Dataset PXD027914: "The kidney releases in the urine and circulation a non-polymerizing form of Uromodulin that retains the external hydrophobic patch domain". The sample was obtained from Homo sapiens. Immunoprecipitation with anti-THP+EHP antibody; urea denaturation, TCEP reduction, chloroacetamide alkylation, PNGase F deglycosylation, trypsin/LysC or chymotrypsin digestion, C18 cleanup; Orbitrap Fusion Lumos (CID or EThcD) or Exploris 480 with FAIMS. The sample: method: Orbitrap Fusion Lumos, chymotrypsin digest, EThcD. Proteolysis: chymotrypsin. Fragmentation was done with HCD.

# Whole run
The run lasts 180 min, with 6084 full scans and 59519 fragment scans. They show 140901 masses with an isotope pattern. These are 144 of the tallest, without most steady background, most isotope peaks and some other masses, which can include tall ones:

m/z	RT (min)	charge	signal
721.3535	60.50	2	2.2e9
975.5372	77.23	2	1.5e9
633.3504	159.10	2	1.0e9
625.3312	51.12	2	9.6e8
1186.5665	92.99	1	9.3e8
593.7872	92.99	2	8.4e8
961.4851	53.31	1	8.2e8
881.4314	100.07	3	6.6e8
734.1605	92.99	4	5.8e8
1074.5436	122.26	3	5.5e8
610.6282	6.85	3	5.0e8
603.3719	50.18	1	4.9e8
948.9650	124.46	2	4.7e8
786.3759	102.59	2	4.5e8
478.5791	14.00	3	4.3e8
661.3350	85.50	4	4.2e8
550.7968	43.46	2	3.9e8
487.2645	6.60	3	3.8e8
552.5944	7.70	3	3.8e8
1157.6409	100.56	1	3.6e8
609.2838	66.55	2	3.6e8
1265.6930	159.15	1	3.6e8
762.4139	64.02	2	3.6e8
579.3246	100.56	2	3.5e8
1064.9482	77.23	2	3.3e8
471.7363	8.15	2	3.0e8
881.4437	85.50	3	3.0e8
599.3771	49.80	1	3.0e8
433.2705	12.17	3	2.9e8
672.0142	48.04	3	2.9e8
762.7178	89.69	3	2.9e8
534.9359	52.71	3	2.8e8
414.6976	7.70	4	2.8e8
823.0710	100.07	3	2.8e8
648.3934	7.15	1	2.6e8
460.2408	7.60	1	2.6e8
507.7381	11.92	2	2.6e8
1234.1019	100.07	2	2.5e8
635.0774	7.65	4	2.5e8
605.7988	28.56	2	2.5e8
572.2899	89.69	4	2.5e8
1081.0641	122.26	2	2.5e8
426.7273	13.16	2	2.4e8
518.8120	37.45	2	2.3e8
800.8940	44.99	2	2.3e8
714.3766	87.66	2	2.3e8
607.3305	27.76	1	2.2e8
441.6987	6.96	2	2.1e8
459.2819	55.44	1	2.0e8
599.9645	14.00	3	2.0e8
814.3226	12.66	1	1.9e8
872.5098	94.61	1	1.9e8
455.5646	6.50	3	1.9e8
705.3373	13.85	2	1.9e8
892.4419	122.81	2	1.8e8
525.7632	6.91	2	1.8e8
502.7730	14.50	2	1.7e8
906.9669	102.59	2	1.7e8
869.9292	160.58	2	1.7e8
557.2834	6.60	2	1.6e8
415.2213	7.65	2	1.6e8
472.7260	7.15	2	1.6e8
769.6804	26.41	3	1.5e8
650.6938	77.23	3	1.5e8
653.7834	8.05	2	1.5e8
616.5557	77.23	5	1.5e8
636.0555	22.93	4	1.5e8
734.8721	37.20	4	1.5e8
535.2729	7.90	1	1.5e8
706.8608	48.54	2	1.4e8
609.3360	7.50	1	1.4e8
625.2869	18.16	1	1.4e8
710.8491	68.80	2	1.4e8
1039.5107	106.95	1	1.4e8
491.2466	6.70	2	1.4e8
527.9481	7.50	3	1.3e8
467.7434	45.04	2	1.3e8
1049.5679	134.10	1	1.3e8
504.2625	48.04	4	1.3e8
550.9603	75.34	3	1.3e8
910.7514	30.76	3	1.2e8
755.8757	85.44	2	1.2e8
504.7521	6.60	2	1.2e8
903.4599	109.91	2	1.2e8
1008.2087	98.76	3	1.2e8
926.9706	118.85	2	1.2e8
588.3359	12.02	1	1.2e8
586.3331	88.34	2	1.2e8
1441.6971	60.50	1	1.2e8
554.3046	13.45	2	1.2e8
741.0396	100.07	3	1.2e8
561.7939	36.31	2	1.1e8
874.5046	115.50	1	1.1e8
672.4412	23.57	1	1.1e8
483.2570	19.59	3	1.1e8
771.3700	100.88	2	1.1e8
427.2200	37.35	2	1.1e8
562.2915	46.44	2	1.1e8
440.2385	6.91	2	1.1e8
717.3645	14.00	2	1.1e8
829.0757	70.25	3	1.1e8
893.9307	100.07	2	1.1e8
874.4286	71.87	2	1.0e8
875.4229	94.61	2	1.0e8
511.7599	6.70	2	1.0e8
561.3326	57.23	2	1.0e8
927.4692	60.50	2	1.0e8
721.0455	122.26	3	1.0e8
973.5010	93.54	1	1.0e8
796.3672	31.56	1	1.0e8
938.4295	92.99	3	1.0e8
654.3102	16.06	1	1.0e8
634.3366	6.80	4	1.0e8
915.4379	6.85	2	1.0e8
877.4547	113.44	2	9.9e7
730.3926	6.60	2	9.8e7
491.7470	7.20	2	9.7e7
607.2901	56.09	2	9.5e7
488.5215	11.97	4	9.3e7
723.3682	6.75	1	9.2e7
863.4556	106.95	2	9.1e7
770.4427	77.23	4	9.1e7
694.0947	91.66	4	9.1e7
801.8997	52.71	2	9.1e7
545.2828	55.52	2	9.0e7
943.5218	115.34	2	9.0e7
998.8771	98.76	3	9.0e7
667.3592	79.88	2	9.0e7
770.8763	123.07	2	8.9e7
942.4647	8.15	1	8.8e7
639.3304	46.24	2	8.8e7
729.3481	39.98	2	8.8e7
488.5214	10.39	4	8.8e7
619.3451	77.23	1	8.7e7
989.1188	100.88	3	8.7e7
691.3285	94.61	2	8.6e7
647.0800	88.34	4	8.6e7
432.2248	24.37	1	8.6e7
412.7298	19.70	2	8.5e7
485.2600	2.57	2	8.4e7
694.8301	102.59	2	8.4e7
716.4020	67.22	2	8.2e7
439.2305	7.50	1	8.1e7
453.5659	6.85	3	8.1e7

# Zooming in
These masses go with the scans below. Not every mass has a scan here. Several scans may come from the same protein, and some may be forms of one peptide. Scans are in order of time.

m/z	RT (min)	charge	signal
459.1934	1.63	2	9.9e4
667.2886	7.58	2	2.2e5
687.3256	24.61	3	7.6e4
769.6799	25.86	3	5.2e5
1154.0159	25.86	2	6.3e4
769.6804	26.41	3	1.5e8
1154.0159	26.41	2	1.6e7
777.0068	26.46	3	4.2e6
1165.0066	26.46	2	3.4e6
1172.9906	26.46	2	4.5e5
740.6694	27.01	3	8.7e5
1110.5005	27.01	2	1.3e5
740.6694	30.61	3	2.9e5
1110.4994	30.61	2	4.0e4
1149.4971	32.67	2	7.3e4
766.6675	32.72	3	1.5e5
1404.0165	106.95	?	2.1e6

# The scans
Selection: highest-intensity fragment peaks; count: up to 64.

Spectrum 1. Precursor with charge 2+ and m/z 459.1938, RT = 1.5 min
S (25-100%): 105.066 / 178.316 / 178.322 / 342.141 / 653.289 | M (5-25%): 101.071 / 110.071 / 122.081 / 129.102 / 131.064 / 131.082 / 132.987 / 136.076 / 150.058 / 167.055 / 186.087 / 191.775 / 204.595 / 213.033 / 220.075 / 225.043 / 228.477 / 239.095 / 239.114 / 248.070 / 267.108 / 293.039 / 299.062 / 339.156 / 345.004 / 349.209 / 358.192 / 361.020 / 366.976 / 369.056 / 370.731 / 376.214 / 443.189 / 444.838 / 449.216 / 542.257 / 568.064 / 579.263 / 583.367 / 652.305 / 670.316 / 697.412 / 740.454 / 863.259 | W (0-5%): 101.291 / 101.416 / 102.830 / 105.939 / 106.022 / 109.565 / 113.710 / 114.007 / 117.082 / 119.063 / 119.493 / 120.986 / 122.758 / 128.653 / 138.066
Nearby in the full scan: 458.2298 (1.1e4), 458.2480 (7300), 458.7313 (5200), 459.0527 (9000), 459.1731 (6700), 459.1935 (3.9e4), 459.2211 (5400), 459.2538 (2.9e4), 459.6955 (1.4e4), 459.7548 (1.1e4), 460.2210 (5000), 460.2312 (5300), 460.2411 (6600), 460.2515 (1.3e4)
Candidates, best first:
#1 SC[+57.0215]QVTHEG, probability 99%
From: Immunoglobulin lambda-1 light chain (P0DOX8) (or a close relative)
Interpreted peaks: y3 342.141; y4 443.189; y5 542.257; y6 670.316; b2 248.070; y6-H2O 652.305; y6-NH3 653.289; a2 220.075; Imm-Q 101.071; Imm-H 110.071

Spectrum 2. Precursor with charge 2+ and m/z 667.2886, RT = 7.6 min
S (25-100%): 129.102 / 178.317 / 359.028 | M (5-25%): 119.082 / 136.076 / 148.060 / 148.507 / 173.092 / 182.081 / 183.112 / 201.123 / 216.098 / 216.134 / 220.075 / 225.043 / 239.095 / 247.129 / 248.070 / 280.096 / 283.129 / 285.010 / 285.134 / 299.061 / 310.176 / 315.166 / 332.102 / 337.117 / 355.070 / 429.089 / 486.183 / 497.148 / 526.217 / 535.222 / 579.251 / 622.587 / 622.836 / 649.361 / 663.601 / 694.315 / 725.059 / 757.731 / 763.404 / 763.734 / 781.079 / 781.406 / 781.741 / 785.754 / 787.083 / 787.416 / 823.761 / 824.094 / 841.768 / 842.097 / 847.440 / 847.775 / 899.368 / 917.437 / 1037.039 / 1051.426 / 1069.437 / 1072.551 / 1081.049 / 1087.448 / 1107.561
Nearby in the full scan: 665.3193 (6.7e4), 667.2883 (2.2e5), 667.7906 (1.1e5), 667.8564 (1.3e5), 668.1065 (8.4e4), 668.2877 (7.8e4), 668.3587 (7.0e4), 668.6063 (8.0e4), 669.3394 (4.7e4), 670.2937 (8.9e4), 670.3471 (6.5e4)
Candidates, best first:
#1 SC[+57.0215]QVTHEGSTVE, probability 65%
#2 something else, probability 35%
From: Immunoglobulin lambda-1 light chain (P0DOX8) (or a close relative), if the peptide is right
Interpreted peaks: y1 148.060; y2 247.129; b2 248.070; b8 899.368; b10 1087.448; b10-H2O 1069.437; b10-H2O^2 535.222; a2 220.075

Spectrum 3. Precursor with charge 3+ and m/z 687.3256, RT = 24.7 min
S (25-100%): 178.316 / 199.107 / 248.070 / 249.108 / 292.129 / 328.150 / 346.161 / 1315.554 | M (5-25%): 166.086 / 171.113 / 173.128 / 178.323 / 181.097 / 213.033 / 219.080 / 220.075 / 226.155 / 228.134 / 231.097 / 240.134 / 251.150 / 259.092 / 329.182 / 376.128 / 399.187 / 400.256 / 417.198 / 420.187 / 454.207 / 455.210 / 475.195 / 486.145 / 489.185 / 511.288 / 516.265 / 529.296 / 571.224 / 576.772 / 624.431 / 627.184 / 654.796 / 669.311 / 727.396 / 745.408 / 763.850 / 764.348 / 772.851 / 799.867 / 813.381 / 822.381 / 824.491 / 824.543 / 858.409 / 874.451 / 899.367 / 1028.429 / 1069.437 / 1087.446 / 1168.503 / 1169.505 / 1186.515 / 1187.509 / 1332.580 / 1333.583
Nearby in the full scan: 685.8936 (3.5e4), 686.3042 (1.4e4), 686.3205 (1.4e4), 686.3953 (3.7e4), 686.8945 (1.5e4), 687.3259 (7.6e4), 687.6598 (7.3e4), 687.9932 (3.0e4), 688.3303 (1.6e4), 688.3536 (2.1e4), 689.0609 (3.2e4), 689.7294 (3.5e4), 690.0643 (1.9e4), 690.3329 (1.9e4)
Candidates, best first:
#1 SC[+57.0215]QVTHEGSTVEKTVAPTE, probability 99%
From: Immunoglobulin lambda-1 light chain (P0DOX8) (or a close relative)
Interpreted peaks: y2 249.108; y3 346.161; y4 417.198; y5 516.265; y7 745.408; y8 874.451; b2 248.070; b3 376.128; b4 475.195; b8 899.367; b10 1087.446; b11 1186.515; b12 1315.554; b14^2 772.851; b15^2 822.381; y2-H2O 231.097; y3-H2O 328.150; y4-H2O 399.187; y7-H2O 727.396; b10-H2O 1069.437; b11-H2O 1168.503; b14-H2O^2 763.850; b14-NH3^2 764.348; b15-H2O^2 813.381; a2 220.075; VA internal 171.113; PT-H2O internal 181.097; PT internal 199.107; QV internal 228.134; QVT internal 329.182; KTVA internal 400.256; b11-H2O M+1 1169.505; b11 M+1 1187.509

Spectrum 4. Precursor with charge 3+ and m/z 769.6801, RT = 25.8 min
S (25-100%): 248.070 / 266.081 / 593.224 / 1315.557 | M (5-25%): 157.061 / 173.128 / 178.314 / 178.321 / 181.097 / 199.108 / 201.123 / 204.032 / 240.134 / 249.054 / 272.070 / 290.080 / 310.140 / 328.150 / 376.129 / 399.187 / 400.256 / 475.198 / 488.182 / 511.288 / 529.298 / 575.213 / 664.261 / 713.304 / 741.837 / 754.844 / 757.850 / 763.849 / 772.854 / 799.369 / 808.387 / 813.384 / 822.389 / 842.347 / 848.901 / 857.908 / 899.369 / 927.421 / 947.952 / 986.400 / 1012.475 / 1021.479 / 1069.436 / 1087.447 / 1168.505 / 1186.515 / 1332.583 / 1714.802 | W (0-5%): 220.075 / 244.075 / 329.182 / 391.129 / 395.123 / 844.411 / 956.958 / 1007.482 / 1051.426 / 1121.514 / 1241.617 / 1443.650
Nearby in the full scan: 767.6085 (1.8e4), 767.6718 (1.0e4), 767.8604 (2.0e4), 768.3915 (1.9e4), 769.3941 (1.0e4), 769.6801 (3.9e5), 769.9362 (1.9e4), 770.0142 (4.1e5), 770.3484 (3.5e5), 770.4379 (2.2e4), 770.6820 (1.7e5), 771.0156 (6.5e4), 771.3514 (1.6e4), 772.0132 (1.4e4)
Compared with scan 3, this peptide measures about 247.06 Da heavier. The peaks in common include scan 3's b3, b4, b8, b10, b11, b12, b14^2 and b15^2. Shifted by that mass: scan 3's y3 to 593.224 (y5 here), y4 to 664.261 (y6 here), y8 to 1121.514 (y10 here).
Candidates, best first:
#1 SC[+57.0215]QVTHEGSTVEKTVAPTEC[+57.0215]S, probability 99%
From: Immunoglobulin lambda-1 light chain (P0DOX8) (or a close relative)
Interpreted peaks: y2 266.081; y3 395.123; y5 593.224; y6 664.261; y10 1121.514; b2 248.070; b3 376.129; b4 475.198; b6 713.304; b7 842.347; b8 899.369; b9 986.400; b10 1087.447; b11 1186.515; b12 1315.557; b13 1443.650; b14^2 772.854; b15^2 822.389; b16 1714.802; b16^2 857.908; b18^2 956.958; b19^2 1021.479; y5-H2O 575.213; b10-H2O 1069.436; b11-H2O 1168.505; b14-H2O^2 763.849; b15-H2O^2 813.384; b16-H2O^2 848.901; b18-H2O^2 947.952; b19-H2O^2 1012.475; a2 220.075; VT-CO internal 173.128; PT-H2O internal 181.097; PT internal 199.108; VT internal 201.123; EC[+57.0215]-H2O internal 272.070; EC[+57.0215] internal 290.080; PTE-H2O internal 310.140; PTE internal 328.150; QVT internal 329.182; TEC[+57.0215] internal 391.129; APTE internal 399.187; KTVA internal 400.256; PTEC[+57.0215] internal 488.182

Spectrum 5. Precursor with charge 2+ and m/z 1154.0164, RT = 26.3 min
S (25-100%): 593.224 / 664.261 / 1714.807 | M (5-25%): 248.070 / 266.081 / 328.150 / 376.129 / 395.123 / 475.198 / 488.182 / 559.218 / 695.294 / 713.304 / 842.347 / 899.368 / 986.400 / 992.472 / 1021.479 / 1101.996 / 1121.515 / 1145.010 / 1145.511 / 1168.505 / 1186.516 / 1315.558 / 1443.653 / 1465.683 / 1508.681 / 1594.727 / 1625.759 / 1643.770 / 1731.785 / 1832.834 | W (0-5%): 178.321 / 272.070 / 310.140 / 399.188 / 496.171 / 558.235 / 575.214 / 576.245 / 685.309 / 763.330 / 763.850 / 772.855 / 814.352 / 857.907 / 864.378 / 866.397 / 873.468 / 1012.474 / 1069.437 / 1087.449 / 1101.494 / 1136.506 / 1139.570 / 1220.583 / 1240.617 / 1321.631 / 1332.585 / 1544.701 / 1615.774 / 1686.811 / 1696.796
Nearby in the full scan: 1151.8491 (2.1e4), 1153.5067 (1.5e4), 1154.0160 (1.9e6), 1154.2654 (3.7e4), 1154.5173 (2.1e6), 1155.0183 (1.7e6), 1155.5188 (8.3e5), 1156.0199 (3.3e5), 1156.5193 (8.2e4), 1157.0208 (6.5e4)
The same neutral mass as scan 4, at another charge and at about the same time. Shared peaks include that scan's b16, b16^2, b19^2, y2, y3, y5, y6 and y10.
Candidates, best first:
#1 SC[+57.0215]QVTHEGSTVEKTVAPTEC[+57.0215]S, probability 99%
From: Immunoglobulin lambda-1 light chain (P0DOX8) (or a close relative)
Interpreted peaks: y2 266.081; y3 395.123; y4 496.171; y5 593.224; y6 664.261; y7 763.330; y8 864.378; y9 992.472; y10 1121.515; y11 1220.583; y12 1321.631; y14 1465.683; y15 1594.727; y16 1731.785; y16^2 866.397; y17 1832.834; b2 248.070; b3 376.129; b4 475.198; b5 576.245; b6 713.304; b7 842.347; b8 899.368; b9 986.400; b10 1087.449; b11 1186.516; b12 1315.558; b13 1443.653; b14 1544.701; b14^2 772.855; b15 1643.770; b16 1714.807; b16^2 857.907; b19^2 1021.479; b20^2 1101.494; y5-H2O 575.214; y20-NH3^2 1101.996; b5-H2O 558.235; b5-NH3 559.218; b6-H2O 695.294; b10-H2O 1069.437; b11-H2O 1168.505; b14-H2O^2 763.850; b15-H2O 1625.759; b16-H2O 1696.796; b19-H2O^2 1012.474; a6 685.309; a7 814.352; a15 1615.774; a16 1686.811; prec-H2O^2 1145.010; prec-NH3^2 1145.511; PTE-H2O internal 310.140; PTE internal 328.150; APTE internal 399.188; PTEC[+57.0215] internal 488.182

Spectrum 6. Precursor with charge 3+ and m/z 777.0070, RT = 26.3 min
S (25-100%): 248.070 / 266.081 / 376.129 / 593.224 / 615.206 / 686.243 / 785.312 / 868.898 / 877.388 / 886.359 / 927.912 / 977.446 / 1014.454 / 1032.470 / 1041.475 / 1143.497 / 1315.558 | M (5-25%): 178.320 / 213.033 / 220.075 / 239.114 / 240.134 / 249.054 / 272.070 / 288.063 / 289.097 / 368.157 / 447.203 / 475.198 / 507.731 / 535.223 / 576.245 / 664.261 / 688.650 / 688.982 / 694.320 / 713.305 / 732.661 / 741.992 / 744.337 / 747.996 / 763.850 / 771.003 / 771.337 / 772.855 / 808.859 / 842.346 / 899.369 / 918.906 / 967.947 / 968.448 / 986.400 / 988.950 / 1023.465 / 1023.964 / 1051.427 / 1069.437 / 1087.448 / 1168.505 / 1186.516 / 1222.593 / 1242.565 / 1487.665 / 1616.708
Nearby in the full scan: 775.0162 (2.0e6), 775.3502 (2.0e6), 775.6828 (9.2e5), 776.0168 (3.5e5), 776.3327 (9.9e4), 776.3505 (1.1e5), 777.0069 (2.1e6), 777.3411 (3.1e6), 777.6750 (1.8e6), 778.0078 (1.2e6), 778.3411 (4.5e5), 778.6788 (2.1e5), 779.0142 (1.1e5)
Candidates, best first: not identified

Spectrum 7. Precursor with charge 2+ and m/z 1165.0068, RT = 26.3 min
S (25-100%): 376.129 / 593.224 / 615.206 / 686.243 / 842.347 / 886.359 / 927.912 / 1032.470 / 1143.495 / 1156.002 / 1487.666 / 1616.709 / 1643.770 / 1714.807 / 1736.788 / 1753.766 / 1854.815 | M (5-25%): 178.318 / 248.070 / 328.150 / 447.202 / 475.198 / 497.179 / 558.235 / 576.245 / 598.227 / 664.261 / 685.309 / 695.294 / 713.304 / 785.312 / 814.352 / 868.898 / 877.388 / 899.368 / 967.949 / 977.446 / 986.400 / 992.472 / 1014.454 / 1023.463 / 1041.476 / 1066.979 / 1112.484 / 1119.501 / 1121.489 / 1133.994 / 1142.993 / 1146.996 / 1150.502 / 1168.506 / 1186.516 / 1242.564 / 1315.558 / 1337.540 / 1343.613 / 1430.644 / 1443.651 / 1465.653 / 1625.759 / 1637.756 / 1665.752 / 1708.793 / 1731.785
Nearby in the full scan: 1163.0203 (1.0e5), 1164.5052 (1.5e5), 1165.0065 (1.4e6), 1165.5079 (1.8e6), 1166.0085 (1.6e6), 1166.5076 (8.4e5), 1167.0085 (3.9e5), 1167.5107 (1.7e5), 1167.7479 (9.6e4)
Candidates, best first: no confident match

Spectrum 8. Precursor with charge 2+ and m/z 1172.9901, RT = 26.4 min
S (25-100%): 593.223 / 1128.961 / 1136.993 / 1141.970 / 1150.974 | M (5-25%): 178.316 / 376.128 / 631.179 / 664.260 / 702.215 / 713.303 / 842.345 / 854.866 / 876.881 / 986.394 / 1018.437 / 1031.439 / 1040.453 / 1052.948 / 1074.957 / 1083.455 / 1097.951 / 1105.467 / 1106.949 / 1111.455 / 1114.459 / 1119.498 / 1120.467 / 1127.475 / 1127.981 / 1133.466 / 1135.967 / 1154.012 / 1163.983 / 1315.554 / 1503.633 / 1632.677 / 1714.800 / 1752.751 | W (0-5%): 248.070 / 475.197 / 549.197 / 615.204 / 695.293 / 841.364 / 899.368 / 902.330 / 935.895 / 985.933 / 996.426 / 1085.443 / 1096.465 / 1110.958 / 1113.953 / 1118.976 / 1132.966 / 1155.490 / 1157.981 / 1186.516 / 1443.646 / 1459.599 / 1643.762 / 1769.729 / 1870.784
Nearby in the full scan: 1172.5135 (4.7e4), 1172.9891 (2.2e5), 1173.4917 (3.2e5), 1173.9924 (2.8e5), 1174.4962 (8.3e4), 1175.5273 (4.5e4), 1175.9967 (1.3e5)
Candidates, best first: no confident match

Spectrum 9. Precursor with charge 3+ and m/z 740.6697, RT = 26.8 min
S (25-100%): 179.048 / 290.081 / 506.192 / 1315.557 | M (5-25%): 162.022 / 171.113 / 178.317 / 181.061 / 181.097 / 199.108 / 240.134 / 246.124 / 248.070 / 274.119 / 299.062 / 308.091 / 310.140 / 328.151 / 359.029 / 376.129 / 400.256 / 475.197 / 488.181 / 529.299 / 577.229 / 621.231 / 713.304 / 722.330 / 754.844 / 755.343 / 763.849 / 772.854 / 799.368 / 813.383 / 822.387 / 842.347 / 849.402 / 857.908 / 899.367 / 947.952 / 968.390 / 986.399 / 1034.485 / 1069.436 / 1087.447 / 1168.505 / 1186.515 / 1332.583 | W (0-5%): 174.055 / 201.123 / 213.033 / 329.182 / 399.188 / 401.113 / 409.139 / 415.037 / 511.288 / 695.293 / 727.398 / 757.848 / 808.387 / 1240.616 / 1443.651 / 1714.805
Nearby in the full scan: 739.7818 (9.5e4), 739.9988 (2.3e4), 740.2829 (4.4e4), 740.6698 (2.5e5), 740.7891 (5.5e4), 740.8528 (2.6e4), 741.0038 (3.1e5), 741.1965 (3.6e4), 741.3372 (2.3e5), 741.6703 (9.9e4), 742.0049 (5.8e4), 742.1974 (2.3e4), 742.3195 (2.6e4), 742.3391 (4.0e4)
Compared with scan 5, this peptide measures about 87.03 Da lighter. The peaks in common include scan 5's b9, b10, b11, b12, b13, b14^2, b16 and b16^2. Shifted by that mass: scan 5's y2 to 179.048 (y1 here), y3 to 308.091 (y2 here), y4 to 409.139 (y3 here), y5 to 506.192 (y4 here), y6 to 577.229 (y5 here).
Candidates, best first:
#1 SC[+57.0215]QVTHEGSTVEKTVAPTEC[+57.0215], probability 99%
From: Immunoglobulin lambda-1 light chain (P0DOX8) (or a close relative)
Interpreted peaks: y1 179.048; y2 308.091; y3 409.139; y4 506.192; y5 577.229; y9 1034.485; b2 248.070; b3 376.129; b4 475.197; b6 713.304; b7 842.347; b8 899.367; b9 986.399; b10 1087.447; b11 1186.515; b12 1315.557; b13 1443.651; b13^2 722.330; b14^2 772.854; b15^2 822.387; b16 1714.805; b16^2 857.908; y2-H2O 290.081; y4-H2O 488.181; b6-H2O 695.293; b9-H2O 968.390; b10-H2O 1069.436; b11-H2O 1168.505; b14-H2O^2 763.849; b15-H2O^2 813.383; b16-NH3^2 849.402; b18-H2O^2 947.952; VA internal 171.113; PT-H2O internal 181.097; PT internal 199.108; VT internal 201.123; PTE-H2O internal 310.140; PTE internal 328.151; QVT internal 329.182; APTE internal 399.188; KTVA internal 400.256

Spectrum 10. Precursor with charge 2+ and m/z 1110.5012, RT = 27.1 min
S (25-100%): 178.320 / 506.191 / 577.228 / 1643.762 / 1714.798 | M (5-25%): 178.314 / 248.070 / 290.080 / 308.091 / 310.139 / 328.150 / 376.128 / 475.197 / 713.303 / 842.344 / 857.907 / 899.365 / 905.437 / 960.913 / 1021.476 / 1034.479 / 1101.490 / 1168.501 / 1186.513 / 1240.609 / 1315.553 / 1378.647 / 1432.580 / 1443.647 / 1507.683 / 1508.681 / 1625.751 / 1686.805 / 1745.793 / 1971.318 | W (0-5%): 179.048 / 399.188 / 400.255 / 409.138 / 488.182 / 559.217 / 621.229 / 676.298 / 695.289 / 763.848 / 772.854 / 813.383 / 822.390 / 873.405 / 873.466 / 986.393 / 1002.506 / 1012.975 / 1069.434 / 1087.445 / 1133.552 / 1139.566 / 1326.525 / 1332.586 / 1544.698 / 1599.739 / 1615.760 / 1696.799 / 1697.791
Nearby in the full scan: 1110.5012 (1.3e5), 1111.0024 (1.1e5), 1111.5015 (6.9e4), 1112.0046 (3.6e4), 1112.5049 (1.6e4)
Same neutral mass as scan 9, in a different charge state and at about the same time. Shared peaks include scan 9's b16, b16^2, y1, y2, y3, y4, y5 and y9.
Candidates, best first:
#1 SC[+57.0215]QVTHEGSTVEKTVAPTEC[+57.0215], probability 99%
From: Immunoglobulin lambda-1 light chain (P0DOX8) (or a close relative)
Interpreted peaks: y1 179.048; y2 308.091; y3 409.138; y4 506.191; y5 577.228; y6 676.298; y8 905.437; y9 1034.479; y10 1133.552; y13 1378.647; y14 1507.683; y16 1745.793; y16^2 873.405; b2 248.070; b3 376.128; b4 475.197; b6 713.303; b7 842.344; b8 899.365; b9 986.393; b10 1087.445; b11 1186.513; b12 1315.553; b13 1443.647; b14 1544.698; b14^2 772.854; b15 1643.762; b15^2 822.390; b16 1714.798; b16^2 857.907; b19^2 1021.476; y2-H2O 290.080; y4-H2O 488.182; b5-NH3 559.217; b6-H2O 695.289; b10-H2O 1069.434; b11-H2O 1168.501; b14-H2O^2 763.848; b15-H2O 1625.751; b15-H2O^2 813.383; b16-H2O 1696.799; b16-NH3 1697.791; a16 1686.805; prec-H2O^2 1101.490; PTE-H2O internal 310.139; PTE internal 328.150; APTE internal 399.188; KTVA internal 400.255

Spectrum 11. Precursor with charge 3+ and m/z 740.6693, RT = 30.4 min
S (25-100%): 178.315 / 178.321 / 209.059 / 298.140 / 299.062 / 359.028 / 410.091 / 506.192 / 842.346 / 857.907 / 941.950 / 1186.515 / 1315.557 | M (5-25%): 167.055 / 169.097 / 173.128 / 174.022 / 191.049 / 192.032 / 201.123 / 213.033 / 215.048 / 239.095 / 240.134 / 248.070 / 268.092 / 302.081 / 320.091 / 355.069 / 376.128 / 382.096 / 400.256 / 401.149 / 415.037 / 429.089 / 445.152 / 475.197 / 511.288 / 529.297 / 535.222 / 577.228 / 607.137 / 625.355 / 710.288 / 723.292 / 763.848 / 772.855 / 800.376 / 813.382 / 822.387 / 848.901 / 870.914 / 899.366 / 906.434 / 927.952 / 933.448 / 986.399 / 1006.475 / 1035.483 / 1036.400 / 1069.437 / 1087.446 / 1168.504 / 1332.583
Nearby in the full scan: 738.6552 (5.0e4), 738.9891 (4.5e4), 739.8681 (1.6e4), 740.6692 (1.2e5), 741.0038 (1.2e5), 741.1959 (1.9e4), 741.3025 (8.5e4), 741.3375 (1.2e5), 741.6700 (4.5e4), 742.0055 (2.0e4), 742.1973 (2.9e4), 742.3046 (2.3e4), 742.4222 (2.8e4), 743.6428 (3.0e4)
Same precursor as scan 9, but 4 min later. Shared peaks include scan 9's b10, b11, b12, b14^2, b15^2, b16^2, y4 and y5.
Candidates, best first:
#1 SC[+57.0215]QVTHEGSTVEKTVAPTEC[+57.0215], probability 99%
From: Immunoglobulin lambda-1 light chain (P0DOX8) (or a close relative)
Interpreted peaks: y4 506.192; y5 577.228; b2 248.070; b3 376.128; b4 475.197; b7 842.346; b8 899.366; b9 986.399; b10 1087.446; b11 1186.515; b12 1315.557; b14^2 772.855; b15^2 822.387; b16^2 857.907; b17^2 906.434; b10-H2O 1069.437; b10-H2O^2 535.222; b11-H2O 1168.504; b14-H2O^2 763.848; b15-H2O^2 813.382; b16-H2O^2 848.901; KTVA internal 400.256

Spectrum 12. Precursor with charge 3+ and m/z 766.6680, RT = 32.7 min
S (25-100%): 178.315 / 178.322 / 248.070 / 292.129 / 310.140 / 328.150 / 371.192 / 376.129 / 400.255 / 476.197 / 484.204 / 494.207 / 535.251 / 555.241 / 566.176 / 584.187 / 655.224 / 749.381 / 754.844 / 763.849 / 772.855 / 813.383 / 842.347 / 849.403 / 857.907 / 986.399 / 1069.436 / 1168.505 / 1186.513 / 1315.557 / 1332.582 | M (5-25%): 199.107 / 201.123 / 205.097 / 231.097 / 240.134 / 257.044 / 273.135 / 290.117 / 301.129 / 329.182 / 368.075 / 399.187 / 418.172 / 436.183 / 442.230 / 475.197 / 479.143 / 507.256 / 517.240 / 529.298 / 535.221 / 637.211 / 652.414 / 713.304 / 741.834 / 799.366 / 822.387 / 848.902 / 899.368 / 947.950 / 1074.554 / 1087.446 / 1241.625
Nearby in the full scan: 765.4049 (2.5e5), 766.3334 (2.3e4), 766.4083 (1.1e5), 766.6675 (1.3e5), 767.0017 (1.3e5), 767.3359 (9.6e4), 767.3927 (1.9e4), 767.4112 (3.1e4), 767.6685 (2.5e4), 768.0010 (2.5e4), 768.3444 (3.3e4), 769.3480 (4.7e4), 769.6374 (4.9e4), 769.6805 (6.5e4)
Compared with scan 5, this peptide measures about 9.04 Da lighter. Recurring here: that scan's b7, b8, b9, b10, b11, b12, b14^2 and b16^2. Moved by the same mass: scan 5's y2 to 257.044, y5 to 584.187, y6 to 655.224.
Candidates, best first:
#1 SC[+57.0215]QVTHEGSTVEKTVAPTEC[+47.9847]S, probability 90%
From: Immunoglobulin lambda-1 light chain (P0DOX8) (or a close relative)
Interpreted peaks: y2 257.044; y5 584.187; y6 655.224; b2 248.070; b3 376.129; b4 475.197; b6 713.304; b7 842.347; b8 899.368; b9 986.399; b10 1087.446; b11 1186.513; b12 1315.557; b14^2 772.855; b15^2 822.387; b16^2 857.907; y3-H2O 368.075; y5-H2O 566.176; y6-H2O 637.211; b10-H2O 1069.436; b10-H2O^2 535.221; b11-H2O 1168.505; b14-H2O^2 763.849; b15-H2O^2 813.383; b16-H2O^2 848.902; b18-H2O^2 947.950; PT internal 199.107; VT internal 201.123; TE internal 231.097; PTE-H2O internal 310.140; PTE internal 328.150; QVT internal 329.182; APTE internal 399.187; KTVA internal 400.255; PTEC[+47.9847] internal 479.143; b16-H2O^2 M+1 849.403

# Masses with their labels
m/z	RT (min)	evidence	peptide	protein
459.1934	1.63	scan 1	SC[+57.0215]QVTHEG	Immunoglobulin lambda-1 light chain (P0DOX8) (or a close relative)
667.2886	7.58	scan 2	SC[+57.0215]QVTHEGSTVE (uncertain)	Immunoglobulin lambda-1 light chain (P0DOX8) (or a close relative), if the peptide is right
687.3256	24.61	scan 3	SC[+57.0215]QVTHEGSTVEKTVAPTE	Immunoglobulin lambda-1 light chain (P0DOX8) (or a close relative)
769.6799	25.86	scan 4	SC[+57.0215]QVTHEGSTVEKTVAPTEC[+57.0215]S	Immunoglobulin lambda-1 light chain (P0DOX8) (or a close relative)
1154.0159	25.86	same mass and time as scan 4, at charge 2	SC[+57.0215]QVTHEGSTVEKTVAPTEC[+57.0215]S	Immunoglobulin lambda-1 light chain (P0DOX8) (or a close relative)
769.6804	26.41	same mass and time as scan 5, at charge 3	SC[+57.0215]QVTHEGSTVEKTVAPTEC[+57.0215]S	Immunoglobulin lambda-1 light chain (P0DOX8) (or a close relative)
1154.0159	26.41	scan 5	SC[+57.0215]QVTHEGSTVEKTVAPTEC[+57.0215]S	Immunoglobulin lambda-1 light chain (P0DOX8) (or a close relative)
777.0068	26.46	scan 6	no label	-
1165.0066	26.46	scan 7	no label	-
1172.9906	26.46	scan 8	no label	-
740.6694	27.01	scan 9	SC[+57.0215]QVTHEGSTVEKTVAPTEC[+57.0215]	Immunoglobulin lambda-1 light chain (P0DOX8) (or a close relative)
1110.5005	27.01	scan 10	SC[+57.0215]QVTHEGSTVEKTVAPTEC[+57.0215]	Immunoglobulin lambda-1 light chain (P0DOX8) (or a close relative)
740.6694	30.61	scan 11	SC[+57.0215]QVTHEGSTVEKTVAPTEC[+57.0215]	Immunoglobulin lambda-1 light chain (P0DOX8) (or a close relative)
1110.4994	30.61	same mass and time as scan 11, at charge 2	SC[+57.0215]QVTHEGSTVEKTVAPTEC[+57.0215]	Immunoglobulin lambda-1 light chain (P0DOX8) (or a close relative)
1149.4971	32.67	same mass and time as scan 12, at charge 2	SC[+57.0215]QVTHEGSTVEKTVAPTEC[+47.9847]S	Immunoglobulin lambda-1 light chain (P0DOX8) (or a close relative)
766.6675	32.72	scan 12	SC[+57.0215]QVTHEGSTVEKTVAPTEC[+47.9847]S	Immunoglobulin lambda-1 light chain (P0DOX8) (or a close relative)
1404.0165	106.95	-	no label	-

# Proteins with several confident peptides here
- Scans 1, 3, 4, 5, 9, 10, 11 and 12: 4 peptides of Immunoglobulin lambda-1 light chain (P0DOX8). These scans cover residues 196-216 of its 216 residues. Each could also come from a close relative. Scan 2 may belong here too.